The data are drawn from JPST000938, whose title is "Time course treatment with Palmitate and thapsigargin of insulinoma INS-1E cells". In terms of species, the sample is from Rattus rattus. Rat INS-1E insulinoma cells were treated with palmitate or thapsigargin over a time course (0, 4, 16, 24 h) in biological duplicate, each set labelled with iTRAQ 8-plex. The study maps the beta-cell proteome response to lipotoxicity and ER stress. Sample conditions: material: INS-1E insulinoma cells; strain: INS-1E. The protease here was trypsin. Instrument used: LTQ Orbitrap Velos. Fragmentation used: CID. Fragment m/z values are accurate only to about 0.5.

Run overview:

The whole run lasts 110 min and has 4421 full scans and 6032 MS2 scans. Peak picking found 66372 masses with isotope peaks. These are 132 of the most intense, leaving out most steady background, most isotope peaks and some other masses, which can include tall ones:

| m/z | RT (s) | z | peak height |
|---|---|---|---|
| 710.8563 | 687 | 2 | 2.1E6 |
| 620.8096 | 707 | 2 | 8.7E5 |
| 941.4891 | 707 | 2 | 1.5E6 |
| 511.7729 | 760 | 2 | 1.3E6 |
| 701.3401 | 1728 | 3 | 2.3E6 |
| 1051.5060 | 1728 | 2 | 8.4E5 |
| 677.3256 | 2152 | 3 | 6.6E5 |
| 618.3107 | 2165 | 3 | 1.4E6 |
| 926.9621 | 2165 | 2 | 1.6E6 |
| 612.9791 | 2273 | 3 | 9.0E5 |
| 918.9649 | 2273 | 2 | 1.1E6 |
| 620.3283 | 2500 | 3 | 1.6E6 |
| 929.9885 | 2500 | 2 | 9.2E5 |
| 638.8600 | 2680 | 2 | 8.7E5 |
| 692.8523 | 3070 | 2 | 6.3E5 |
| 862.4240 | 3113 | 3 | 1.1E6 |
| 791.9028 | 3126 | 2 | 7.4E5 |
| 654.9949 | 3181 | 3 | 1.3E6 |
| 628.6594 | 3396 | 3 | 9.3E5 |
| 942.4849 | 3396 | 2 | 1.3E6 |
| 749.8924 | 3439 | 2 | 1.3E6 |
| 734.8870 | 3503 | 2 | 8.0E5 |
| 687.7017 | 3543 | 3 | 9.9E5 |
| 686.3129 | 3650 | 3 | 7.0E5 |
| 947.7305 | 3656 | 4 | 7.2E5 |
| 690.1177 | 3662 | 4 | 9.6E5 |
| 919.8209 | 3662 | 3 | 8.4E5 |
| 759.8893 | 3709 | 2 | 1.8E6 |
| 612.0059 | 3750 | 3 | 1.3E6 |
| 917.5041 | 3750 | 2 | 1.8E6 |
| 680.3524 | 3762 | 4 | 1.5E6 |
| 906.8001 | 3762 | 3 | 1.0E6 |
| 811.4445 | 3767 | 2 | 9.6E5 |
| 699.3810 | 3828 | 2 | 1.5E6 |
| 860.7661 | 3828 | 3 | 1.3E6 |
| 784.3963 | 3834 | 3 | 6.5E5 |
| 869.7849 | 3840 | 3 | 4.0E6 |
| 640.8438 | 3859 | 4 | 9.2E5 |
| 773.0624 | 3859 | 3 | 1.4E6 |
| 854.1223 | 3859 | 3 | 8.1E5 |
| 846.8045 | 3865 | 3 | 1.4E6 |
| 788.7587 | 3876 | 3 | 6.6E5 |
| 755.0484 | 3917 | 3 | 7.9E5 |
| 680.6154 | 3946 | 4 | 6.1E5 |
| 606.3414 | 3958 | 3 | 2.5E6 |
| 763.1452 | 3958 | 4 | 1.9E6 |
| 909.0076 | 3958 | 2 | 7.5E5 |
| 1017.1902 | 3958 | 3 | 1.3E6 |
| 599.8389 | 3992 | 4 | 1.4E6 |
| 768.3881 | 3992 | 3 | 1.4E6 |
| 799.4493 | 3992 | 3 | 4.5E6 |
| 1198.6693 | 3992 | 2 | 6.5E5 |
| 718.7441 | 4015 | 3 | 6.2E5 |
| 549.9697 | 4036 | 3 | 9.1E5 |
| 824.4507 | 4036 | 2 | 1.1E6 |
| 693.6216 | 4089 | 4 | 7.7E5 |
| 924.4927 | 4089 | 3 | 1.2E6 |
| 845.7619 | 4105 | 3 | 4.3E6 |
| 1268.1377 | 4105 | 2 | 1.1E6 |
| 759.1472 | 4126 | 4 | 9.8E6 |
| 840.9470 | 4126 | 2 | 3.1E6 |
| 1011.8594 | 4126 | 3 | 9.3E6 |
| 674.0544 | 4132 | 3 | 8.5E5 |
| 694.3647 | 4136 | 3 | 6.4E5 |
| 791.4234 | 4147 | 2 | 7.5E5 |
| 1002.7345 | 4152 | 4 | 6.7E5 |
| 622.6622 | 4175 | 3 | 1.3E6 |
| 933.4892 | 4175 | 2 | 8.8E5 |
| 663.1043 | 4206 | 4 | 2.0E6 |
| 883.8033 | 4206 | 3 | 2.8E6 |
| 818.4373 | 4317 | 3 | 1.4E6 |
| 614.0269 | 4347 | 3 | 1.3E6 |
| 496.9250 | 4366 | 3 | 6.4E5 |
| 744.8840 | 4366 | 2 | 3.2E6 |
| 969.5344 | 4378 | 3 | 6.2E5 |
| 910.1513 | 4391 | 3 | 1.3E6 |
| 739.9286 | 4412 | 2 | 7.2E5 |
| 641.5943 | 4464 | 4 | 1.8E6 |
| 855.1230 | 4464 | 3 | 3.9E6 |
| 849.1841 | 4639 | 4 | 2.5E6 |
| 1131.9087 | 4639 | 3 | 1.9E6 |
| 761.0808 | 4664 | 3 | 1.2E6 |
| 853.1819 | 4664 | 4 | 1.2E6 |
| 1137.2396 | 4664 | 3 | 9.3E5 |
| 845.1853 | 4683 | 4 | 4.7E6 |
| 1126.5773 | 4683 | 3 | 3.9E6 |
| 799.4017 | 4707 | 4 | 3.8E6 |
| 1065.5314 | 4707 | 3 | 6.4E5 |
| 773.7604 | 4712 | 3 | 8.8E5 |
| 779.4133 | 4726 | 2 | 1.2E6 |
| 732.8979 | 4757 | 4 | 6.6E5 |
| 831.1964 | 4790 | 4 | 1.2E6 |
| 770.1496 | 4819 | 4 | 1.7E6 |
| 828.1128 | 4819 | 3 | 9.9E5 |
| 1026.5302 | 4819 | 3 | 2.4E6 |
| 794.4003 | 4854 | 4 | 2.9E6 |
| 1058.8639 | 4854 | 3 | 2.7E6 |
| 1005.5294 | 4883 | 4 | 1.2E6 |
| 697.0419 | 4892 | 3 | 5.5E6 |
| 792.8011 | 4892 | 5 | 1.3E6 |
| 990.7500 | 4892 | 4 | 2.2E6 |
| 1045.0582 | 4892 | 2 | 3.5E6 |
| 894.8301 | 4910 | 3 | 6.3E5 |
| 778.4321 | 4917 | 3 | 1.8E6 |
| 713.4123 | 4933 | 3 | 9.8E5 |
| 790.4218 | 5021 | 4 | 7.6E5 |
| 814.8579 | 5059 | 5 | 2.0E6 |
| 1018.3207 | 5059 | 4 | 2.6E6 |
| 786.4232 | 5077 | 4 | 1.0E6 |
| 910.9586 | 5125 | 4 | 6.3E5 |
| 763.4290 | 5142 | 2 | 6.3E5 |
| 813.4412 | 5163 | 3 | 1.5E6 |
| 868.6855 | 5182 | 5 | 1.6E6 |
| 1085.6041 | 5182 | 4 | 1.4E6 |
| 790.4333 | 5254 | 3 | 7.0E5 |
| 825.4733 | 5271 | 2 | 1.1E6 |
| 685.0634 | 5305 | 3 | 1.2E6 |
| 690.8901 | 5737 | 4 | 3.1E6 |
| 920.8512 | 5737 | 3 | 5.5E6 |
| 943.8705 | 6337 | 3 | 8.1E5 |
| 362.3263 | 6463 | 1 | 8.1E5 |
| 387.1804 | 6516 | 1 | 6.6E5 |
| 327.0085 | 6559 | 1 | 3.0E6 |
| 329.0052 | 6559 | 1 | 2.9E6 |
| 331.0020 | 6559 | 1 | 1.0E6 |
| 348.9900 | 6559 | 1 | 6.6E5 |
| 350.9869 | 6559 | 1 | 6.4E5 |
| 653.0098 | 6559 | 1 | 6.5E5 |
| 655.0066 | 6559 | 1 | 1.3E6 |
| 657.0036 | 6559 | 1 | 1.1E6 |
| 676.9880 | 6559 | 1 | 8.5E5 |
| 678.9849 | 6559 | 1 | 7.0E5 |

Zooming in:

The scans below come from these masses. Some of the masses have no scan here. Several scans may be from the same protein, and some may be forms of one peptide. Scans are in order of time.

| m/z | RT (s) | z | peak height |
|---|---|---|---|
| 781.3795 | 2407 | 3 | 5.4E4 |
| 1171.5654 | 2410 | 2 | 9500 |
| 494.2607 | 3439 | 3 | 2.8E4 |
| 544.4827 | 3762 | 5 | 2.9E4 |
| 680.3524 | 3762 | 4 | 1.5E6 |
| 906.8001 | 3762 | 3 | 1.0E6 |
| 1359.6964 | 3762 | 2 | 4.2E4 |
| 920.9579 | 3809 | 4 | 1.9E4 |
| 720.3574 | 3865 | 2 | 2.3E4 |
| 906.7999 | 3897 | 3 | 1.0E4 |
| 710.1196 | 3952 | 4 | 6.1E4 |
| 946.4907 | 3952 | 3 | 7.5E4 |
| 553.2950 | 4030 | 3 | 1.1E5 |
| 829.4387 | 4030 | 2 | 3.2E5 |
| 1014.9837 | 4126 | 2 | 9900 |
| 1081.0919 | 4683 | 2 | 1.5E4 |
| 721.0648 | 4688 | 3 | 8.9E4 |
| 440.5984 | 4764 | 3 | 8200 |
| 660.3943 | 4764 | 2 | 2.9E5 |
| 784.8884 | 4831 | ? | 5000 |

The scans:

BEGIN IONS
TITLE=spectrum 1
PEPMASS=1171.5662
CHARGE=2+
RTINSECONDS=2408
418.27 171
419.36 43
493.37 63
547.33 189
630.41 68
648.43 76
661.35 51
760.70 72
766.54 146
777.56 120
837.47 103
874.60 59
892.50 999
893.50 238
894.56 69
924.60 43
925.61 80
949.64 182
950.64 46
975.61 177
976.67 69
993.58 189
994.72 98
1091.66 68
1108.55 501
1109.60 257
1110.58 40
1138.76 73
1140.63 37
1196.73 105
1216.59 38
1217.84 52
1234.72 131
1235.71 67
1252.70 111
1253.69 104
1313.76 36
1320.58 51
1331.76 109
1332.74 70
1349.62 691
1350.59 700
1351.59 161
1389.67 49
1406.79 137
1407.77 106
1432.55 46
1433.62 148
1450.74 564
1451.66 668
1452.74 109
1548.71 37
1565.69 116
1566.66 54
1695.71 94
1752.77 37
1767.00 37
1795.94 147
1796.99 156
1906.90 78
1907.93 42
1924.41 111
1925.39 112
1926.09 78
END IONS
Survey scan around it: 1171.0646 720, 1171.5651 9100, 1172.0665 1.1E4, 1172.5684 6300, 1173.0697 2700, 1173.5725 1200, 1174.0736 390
Ion assignments: 493.37 is y5, 766.54 is y8, 837.47 is y9, 924.60 is y10, 1108.55 is y12, 1252.70 is y14, 1349.62 is y15, 1450.74 is y16, 1565.69 is y17, 1795.94 is y19, 418.27 is b1, 547.33 is b2, 648.43 is b3, 777.56 is b4, 892.50 is b5, 993.58 is b6, 1234.72 is b9, 1331.76 is b10, 661.35 is y7-H2O, 1091.66 is y12-NH3, 1432.55 is y16-H2O, 1433.62 is y16-NH3, 1906.90 is y20-H2O, 630.41 is b3-H2O, 874.60 is b5-H2O, 975.61 is b6-H2O, 1216.59 is b9-H2O, 1313.76 is b10-H2O, 419.36 is b1 isotope, 893.50 is b5 isotope, 976.67 is b6-H2O isotope, 994.72 is b6 isotope, 1109.60 is y12 isotope, 1253.69 is y14 isotope, 1350.59 is y15 isotope, 1566.66 is y17 isotope, 1796.99 is y19 isotope
Putative peptide: [iTRAQ8plex]-LETEDTPGSPSSASSVSSGSR (99%)

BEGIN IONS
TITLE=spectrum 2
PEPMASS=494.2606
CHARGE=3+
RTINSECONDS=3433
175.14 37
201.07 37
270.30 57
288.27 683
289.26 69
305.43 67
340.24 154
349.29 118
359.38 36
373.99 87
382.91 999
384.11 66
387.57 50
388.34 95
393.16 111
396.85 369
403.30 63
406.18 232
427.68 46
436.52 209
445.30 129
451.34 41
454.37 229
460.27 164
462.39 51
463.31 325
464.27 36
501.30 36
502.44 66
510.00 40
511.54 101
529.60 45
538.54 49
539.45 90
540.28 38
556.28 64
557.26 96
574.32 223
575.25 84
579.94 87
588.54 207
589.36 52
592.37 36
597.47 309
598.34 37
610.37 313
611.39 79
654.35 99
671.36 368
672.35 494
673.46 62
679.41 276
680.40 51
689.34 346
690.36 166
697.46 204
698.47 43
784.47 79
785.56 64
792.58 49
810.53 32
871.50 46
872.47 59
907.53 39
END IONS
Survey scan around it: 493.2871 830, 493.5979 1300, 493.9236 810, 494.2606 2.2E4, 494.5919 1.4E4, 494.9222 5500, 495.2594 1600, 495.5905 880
Ion assignments: 175.14 is y1, 288.27 is y2, 403.30 is y3, 460.27 is y4, 574.32 is y5, 671.36 is y6, 784.47 is y7, 393.16 is y7++, 871.50 is y8, 436.52 is y8++, 510.00 is y9++, 463.31 is b2, 610.37 is b3, 697.46 is b4, 349.29 is b4++, 810.53 is b5, 907.53 is b6, 454.37 is b6++, 511.54 is b7++, 597.47 is b9++, 270.30 is y2-H2O, 556.28 is y5-H2O, 557.26 is y5-NH3, 592.37 is b3-H2O, 679.41 is b4-H2O, 396.85 is b5-H2O++, 588.54 is b9-H2O++, 406.18 is b1 or b5++, 445.30 is b2-H2O or b6-H2O++, 464.27 is b2 isotope, 575.25 is y5 isotope, 611.39 is b3 isotope, 680.40 is b4-H2O isotope, 698.47 is b4 isotope
Putative peptide: [iTRAQ8plex]-TGFSLD[Dehydrated]NGDLR (80%); else [iTRAQ8plex]-TGFS[Dehydrated]LDNGDLR (5%)
The peaks do not settle the modification site.

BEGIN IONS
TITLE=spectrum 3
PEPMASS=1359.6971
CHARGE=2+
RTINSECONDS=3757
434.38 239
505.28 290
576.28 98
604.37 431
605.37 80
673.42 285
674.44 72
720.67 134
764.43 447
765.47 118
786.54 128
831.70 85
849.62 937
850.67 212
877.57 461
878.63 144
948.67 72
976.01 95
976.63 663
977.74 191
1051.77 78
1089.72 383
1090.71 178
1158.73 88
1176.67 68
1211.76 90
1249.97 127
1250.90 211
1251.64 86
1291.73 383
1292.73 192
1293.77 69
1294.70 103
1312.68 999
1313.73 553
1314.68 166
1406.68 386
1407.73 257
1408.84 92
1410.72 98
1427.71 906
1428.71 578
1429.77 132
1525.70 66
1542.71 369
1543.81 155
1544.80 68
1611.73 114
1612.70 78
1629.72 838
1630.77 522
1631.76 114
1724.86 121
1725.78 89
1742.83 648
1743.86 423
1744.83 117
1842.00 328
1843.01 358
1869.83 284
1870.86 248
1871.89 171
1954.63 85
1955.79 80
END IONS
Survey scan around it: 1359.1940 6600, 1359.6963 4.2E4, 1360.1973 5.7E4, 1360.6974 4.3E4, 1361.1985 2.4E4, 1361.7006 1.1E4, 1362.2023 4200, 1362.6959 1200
Ion assignments: 720.67 is y3, 849.62 is y4, 1051.77 is y6, 1211.76 is y7, 1312.68 is y8, 1427.71 is y9, 1542.71 is y10, 1629.72 is y11, 1742.83 is y12, 1842.00 is y13, 434.38 is b1, 505.28 is b2, 604.37 is b3, 764.43 is b4, 877.57 is b5, 976.63 is b6, 1089.72 is b7, 1176.67 is b8, 1291.73 is b9, 1406.68 is b10, 1869.83 is b14, 1294.70 is y8-H2O, 1410.72 is y9-NH3, 1525.70 is y10-NH3, 1611.73 is y11-H2O, 1724.86 is y12-H2O, 1158.73 is b8-H2O, 576.28 is a3, 948.67 is a6, 605.37 is b3 isotope, 765.47 is b4 isotope, 850.67 is y4 isotope, 878.63 is b5 isotope, 977.74 is b6 isotope, 1090.71 is b7 isotope, 1292.73 is b9 isotope, 1313.73 is y8 isotope, 1407.73 is b10 isotope, 1428.71 is y9 isotope, 1543.81 is y10 isotope, 1630.77 is y11 isotope, 1725.78 is y12-H2O isotope, 1743.86 is y12 isotope, 1843.01 is y13 isotope, 1870.86 is b14 isotope
Putative peptide: [iTRAQ8plex]-EAVC[Carbamidomethyl]IVLSDDTC[Carbamidomethyl]SDEK[iTRAQ8plex]IR (99%)

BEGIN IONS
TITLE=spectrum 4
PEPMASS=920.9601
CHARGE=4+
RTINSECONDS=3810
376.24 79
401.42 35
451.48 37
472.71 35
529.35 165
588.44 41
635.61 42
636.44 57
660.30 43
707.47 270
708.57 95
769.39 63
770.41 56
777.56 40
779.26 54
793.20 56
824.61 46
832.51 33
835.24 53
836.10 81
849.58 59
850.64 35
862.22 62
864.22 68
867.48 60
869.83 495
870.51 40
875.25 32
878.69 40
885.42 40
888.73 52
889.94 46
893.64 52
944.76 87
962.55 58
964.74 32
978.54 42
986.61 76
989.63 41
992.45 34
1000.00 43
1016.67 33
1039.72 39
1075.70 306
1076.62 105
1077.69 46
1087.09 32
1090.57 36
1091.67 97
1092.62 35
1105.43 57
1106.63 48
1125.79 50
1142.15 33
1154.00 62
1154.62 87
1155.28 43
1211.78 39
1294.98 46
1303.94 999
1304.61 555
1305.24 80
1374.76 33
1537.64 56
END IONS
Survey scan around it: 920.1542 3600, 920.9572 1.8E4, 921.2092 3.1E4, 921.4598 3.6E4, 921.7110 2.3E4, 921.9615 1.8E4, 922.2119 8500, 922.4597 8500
Ion assignments: 401.42 is y3, 635.61 is y5, 1091.67 is y9, 1303.94 is y24++, 869.83 is y24+++, 376.24 is b1, 636.44 is b3, 707.47 is b4, 962.55 is b7, 1075.70 is b8, 1374.76 is b11, 529.35 is b8-H2O++, 708.57 is b4 isotope, 1076.62 is b8 isotope, 1092.62 is y9 isotope
Putative peptide: [iTRAQ8plex]-APYAPGTLPDSPPDSGSEAYSPQQVNDPHLLR (90%)

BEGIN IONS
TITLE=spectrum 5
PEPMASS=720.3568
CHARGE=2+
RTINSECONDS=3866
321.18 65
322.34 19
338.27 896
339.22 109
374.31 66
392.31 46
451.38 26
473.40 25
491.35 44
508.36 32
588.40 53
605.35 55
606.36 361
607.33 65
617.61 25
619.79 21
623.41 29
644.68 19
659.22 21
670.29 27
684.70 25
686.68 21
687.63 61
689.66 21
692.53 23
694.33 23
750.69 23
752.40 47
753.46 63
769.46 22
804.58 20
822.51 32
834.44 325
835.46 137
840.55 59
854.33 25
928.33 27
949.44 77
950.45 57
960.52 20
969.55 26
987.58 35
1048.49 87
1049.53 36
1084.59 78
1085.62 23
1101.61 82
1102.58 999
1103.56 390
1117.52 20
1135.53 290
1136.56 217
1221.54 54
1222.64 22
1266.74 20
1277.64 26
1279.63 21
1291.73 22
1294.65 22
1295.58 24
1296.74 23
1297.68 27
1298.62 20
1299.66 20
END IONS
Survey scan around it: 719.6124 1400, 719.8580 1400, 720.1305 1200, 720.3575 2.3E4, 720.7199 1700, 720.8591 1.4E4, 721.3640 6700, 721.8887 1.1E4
Ion assignments: nothing assigned
Putative peptide: unidentified

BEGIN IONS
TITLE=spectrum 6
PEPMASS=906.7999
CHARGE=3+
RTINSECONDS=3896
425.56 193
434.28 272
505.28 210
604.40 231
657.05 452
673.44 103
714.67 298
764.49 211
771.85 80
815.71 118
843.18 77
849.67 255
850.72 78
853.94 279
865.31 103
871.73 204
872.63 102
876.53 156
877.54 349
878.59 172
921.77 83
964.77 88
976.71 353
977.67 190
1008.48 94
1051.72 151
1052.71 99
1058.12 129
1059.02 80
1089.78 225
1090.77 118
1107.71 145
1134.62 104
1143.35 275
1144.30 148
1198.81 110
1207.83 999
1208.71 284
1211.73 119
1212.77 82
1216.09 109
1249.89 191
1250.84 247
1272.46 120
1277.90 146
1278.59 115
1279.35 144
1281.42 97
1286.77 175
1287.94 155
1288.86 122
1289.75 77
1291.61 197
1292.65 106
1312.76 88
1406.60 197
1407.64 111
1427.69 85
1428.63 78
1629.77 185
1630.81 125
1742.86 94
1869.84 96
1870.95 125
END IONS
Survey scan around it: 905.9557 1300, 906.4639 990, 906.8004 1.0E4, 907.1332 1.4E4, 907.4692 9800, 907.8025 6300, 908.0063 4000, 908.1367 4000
The same neutral mass as scan 3, at another charge, but 2 min later. Shared peaks include that scan's b14, y4, y6, y7, y8, y9, y11 and y12.
Ion assignments: 849.67 is y4, 425.56 is y4++, 964.77 is y5, 1051.72 is y6, 1211.73 is y7, 1312.76 is y8, 657.05 is y8++, 1427.69 is y9, 714.67 is y9++, 771.85 is y10++, 1629.77 is y11, 815.71 is y11++, 1742.86 is y12, 921.77 is y13++, 1058.12 is y15++, 1107.71 is y16++, 1143.35 is y17++, 434.28 is b1, 505.28 is b2, 604.40 is b3, 764.49 is b4, 877.54 is b5, 976.71 is b6, 1089.78 is b7, 1291.61 is b9, 1406.60 is b10, 1869.84 is b14, 1216.09 is b16++, 850.72 is y4 isotope, 878.59 is b5 isotope, 977.67 is b6 isotope, 1052.71 is y6 isotope, 1090.77 is b7 isotope, 1212.77 is y7 isotope, 1292.65 is b9 isotope, 1407.64 is b10 isotope, 1428.63 is y9 isotope, 1630.81 is y11 isotope, 1870.95 is b14 isotope
Putative peptide: [iTRAQ8plex]-EAVC[Carbamidomethyl]IVLSDDTC[Carbamidomethyl]SDEK[iTRAQ8plex]IR (99%)

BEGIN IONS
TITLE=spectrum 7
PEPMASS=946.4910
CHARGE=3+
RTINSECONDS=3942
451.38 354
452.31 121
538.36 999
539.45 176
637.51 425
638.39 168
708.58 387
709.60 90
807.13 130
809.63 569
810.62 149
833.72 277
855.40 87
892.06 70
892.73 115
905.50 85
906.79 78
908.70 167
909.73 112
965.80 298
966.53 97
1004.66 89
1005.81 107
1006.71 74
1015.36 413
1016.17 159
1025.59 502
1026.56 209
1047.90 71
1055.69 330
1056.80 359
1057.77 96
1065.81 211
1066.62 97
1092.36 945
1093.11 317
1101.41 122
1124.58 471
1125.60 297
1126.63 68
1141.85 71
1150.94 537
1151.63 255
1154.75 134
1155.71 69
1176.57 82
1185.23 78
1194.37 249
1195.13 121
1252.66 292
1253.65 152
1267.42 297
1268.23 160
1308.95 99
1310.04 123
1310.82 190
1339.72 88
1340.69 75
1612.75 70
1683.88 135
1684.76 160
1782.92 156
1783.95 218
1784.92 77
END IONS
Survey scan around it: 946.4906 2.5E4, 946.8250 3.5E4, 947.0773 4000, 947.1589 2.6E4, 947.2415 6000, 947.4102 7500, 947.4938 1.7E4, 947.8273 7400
Ion assignments: 451.38 is y1, 538.36 is y2, 637.51 is y3, 708.58 is y4, 809.63 is y5, 908.70 is y6, 1055.69 is y7, 1154.75 is y8, 855.40 is b5, 1025.59 is b7, 1124.58 is b8, 1252.66 is b9, 1339.72 is b10, 1612.75 is b13, 807.13 is b13++, 1683.88 is b14, 1782.92 is b15, 892.06 is b15++, 965.80 is b16++, 1015.36 is b17++, 1065.81 is b18++, 1101.41 is b19++, 1150.94 is b20++, 1194.37 is b21++, 833.72 is b14-H2O++, 1056.80 is b18-H2O++, 1141.85 is b20-H2O++, 539.45 is y2 isotope, 709.60 is y4 isotope, 810.62 is y5 isotope, 909.73 is y6 isotope, 1026.56 is b7 isotope, 1125.60 is b8 isotope, 1155.71 is y8 isotope, 1253.65 is b9 isotope, 1340.69 is b10 isotope, 1684.76 is b14 isotope
Putative peptide: [iTRAQ8plex]-FADGC[Carbamidomethyl]AVVQSGDTAVM[Oxidation]VTAVSK[iTRAQ8plex] (99%)

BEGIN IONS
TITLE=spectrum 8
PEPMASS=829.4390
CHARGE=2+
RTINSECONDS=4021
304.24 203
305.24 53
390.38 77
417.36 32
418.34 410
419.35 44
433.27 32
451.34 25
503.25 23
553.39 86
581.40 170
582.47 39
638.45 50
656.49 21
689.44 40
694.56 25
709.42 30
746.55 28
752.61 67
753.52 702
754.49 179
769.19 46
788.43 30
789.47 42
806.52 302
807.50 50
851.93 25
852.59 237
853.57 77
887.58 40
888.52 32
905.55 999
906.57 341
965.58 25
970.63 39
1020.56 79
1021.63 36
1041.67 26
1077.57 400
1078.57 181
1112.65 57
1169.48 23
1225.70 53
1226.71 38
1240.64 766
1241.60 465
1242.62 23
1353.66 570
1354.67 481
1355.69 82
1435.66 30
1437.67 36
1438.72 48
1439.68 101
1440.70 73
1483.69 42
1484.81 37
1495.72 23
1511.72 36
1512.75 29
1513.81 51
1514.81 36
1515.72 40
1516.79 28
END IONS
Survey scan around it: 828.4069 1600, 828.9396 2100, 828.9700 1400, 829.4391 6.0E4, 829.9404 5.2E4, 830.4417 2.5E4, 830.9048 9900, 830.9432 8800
Ion assignments: 304.24 is y2, 433.27 is y3, 709.42 is y5, 806.52 is y6, 905.55 is y7, 1020.56 is y8, 1077.57 is y9, 1240.64 is y10, 418.34 is b1, 581.40 is b2, 638.45 is b3, 753.52 is b4, 852.59 is b5, 1112.65 is b7, 1225.70 is b8, 1483.69 is b10, 788.43 is y6-H2O, 789.47 is y6-NH3, 887.58 is y7-H2O, 390.38 is a1, 553.39 is a2, 419.35 is b1 isotope, 582.47 is b2 isotope, 754.49 is b4 isotope, 807.50 is y6 isotope, 853.57 is b5 isotope, 906.57 is y7 isotope, 1021.63 is y8 isotope, 1078.57 is y9 isotope, 1226.71 is b8 isotope, 1241.60 is y10 isotope, 1484.81 is b10 isotope
Putative peptide: [iTRAQ8plex]-LYGDVPYIEER (99%)

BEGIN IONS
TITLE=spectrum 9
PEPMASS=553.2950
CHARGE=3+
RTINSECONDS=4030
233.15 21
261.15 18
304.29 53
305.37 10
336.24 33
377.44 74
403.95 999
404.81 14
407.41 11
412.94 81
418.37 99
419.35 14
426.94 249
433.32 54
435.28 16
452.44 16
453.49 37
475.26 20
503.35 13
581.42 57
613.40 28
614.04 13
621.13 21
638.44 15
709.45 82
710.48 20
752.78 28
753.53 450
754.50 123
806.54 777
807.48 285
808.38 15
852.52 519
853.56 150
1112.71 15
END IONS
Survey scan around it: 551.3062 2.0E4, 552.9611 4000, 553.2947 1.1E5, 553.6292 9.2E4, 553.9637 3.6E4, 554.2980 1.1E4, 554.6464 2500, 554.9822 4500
Same neutral mass as scan 8, at another charge and at about the same time. The peaks in common include that scan's b3, b4, b5, b7, y2, y3, y5 and y6.
Ion assignments: 304.29 is y2, 433.32 is y3, 709.45 is y5, 806.54 is y6, 403.95 is y6++, 453.49 is y7++, 621.13 is y10++, 418.37 is b1, 581.42 is b2, 638.44 is b3, 753.53 is b4, 377.44 is b4++, 852.52 is b5, 426.94 is b5++, 475.26 is b6++, 1112.71 is b7, 613.40 is b8++, 419.35 is b1 isotope, 710.48 is y5 isotope, 754.50 is b4 isotope, 807.48 is y6 isotope, 853.56 is b5 isotope
Putative peptide: [iTRAQ8plex]-LYGDVPYIEER (99%)

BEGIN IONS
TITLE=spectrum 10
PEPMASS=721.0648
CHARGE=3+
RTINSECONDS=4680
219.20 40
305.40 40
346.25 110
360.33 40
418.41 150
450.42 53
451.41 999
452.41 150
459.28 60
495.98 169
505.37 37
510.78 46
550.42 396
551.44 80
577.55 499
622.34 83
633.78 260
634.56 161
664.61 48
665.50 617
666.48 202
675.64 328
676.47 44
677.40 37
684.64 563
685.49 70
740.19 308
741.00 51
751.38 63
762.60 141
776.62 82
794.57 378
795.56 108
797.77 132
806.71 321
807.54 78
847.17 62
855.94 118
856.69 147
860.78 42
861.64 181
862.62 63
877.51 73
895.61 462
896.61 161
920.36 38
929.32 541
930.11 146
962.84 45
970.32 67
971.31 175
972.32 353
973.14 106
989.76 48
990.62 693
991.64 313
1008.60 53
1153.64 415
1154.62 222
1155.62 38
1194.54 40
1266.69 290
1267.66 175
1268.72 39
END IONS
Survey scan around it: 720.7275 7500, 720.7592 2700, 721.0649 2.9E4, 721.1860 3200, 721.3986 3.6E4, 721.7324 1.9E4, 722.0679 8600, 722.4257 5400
Ion assignments: 451.41 is y1, 550.42 is y2, 665.50 is y3, 794.57 is y4, 895.61 is y5, 1008.60 is y6, 418.41 is b1, 505.37 is b2, 762.60 is b4, 861.64 is b5, 990.62 is b6, 1153.64 is b7, 577.55 is b7++, 1266.69 is b8, 633.78 is b8++, 684.64 is b9++, 806.71 is b11++, 855.94 is b12++, 776.62 is y4-H2O, 877.51 is y5-H2O, 675.64 is b9-H2O++, 740.19 is b10-H2O++, 797.77 is b11-H2O++, 847.17 is b12-H2O++, 495.98 is b6++ or y6-H2O++, 452.41 is y1 isotope, 551.44 is y2 isotope, 666.48 is y3 isotope, 795.56 is y4 isotope, 862.62 is b5 isotope, 896.61 is y5 isotope, 991.64 is b6 isotope, 1154.62 is b7 isotope, 1267.66 is b8 isotope
Putative peptide: [iTRAQ8plex]-LSQEVEYLTEDVK[iTRAQ8plex] (99%)

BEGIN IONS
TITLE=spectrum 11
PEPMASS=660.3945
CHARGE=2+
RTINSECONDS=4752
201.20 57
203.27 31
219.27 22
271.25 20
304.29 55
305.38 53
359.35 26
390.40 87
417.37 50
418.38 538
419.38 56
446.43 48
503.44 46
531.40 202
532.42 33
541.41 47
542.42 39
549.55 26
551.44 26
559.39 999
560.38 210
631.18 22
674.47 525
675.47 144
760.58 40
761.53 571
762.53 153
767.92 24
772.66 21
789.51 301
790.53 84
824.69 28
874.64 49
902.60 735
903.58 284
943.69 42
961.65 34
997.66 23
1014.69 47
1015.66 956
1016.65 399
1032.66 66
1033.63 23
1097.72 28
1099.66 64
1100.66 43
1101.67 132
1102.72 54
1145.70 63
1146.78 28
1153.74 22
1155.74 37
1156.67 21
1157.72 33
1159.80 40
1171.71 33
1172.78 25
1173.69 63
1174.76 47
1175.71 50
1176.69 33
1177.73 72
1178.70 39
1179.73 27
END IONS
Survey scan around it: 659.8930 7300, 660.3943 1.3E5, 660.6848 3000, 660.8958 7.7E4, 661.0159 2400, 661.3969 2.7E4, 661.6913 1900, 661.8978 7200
Ion assignments: 359.35 is y3, 446.43 is y4, 559.39 is y5, 674.47 is y6, 789.51 is y7, 902.60 is y8, 418.38 is b1, 531.40 is b2, 761.53 is b4, 874.64 is b5, 961.65 is b6, 1032.66 is b7, 1145.70 is b8, 541.41 is y5-H2O, 943.69 is b6-H2O, 1014.69 is b7-H2O, 390.40 is a1, 503.44 is a2, 419.38 is b1 isotope, 532.42 is b2 isotope, 560.38 is y5 isotope, 675.47 is y6 isotope, 762.53 is b4 isotope, 790.53 is y7 isotope, 903.58 is y8 isotope, 1033.63 is b7 isotope, 1146.78 is b8 isotope
Putative peptide: [iTRAQ8plex]-LLDDLSALR (99%)

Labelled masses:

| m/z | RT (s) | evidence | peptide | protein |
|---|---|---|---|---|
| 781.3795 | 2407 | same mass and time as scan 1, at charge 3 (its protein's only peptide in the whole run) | [iTRAQ8plex]-LETEDTPGSPSSASSVSSGSR | Lmnb2 (rests on one peptide) |
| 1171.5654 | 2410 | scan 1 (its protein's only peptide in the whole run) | [iTRAQ8plex]-LETEDTPGSPSSASSVSSGSR | Lmnb2 (rests on one peptide) |
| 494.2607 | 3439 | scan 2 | [iTRAQ8plex]-TGFSLD[Dehydrated]NGDLR (site uncertain) | Nsfl1c |
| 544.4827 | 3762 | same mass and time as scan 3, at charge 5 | [iTRAQ8plex]-EAVC[Carbamidomethyl]IVLSDDTC[Carbamidomethyl]SDEK[iTRAQ8plex]IR | Vcp |
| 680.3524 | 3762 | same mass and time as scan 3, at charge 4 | [iTRAQ8plex]-EAVC[Carbamidomethyl]IVLSDDTC[Carbamidomethyl]SDEK[iTRAQ8plex]IR | Vcp |
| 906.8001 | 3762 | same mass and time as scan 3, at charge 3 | [iTRAQ8plex]-EAVC[Carbamidomethyl]IVLSDDTC[Carbamidomethyl]SDEK[iTRAQ8plex]IR | Vcp |
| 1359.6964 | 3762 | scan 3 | [iTRAQ8plex]-EAVC[Carbamidomethyl]IVLSDDTC[Carbamidomethyl]SDEK[iTRAQ8plex]IR | Vcp |
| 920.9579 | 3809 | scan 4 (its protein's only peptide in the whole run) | [iTRAQ8plex]-APYAPGTLPDSPPDSGSEAYSPQQVNDPHLLR | Myrf (rests on one peptide) |
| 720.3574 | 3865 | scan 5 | unknown | - |
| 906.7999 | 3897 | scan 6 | [iTRAQ8plex]-EAVC[Carbamidomethyl]IVLSDDTC[Carbamidomethyl]SDEK[iTRAQ8plex]IR | Vcp |
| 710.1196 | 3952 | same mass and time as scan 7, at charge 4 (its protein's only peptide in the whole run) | [iTRAQ8plex]-FADGC[Carbamidomethyl]AVVQSGDTAVM[Oxidation]VTAVSK[iTRAQ8plex] | Pnpt1 (rests on one peptide) |
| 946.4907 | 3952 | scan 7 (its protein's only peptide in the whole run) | [iTRAQ8plex]-FADGC[Carbamidomethyl]AVVQSGDTAVM[Oxidation]VTAVSK[iTRAQ8plex] | Pnpt1 (rests on one peptide) |
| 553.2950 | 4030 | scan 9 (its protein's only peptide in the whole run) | [iTRAQ8plex]-LYGDVPYIEER | Ctps2 (rests on one peptide) |
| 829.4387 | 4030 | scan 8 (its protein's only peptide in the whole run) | [iTRAQ8plex]-LYGDVPYIEER | Ctps2 (rests on one peptide) |
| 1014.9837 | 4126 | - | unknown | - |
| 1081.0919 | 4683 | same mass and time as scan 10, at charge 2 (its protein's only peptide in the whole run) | [iTRAQ8plex]-LSQEVEYLTEDVK[iTRAQ8plex] | Tpr (rests on one peptide) |
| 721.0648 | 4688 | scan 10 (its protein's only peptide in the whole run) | [iTRAQ8plex]-LSQEVEYLTEDVK[iTRAQ8plex] | Tpr (rests on one peptide) |
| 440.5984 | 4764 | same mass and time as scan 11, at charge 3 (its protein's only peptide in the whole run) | [iTRAQ8plex]-LLDDLSALR | Numa1 (rests on one peptide) |
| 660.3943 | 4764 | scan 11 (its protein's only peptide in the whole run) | [iTRAQ8plex]-LLDDLSALR | Numa1 (rests on one peptide) |
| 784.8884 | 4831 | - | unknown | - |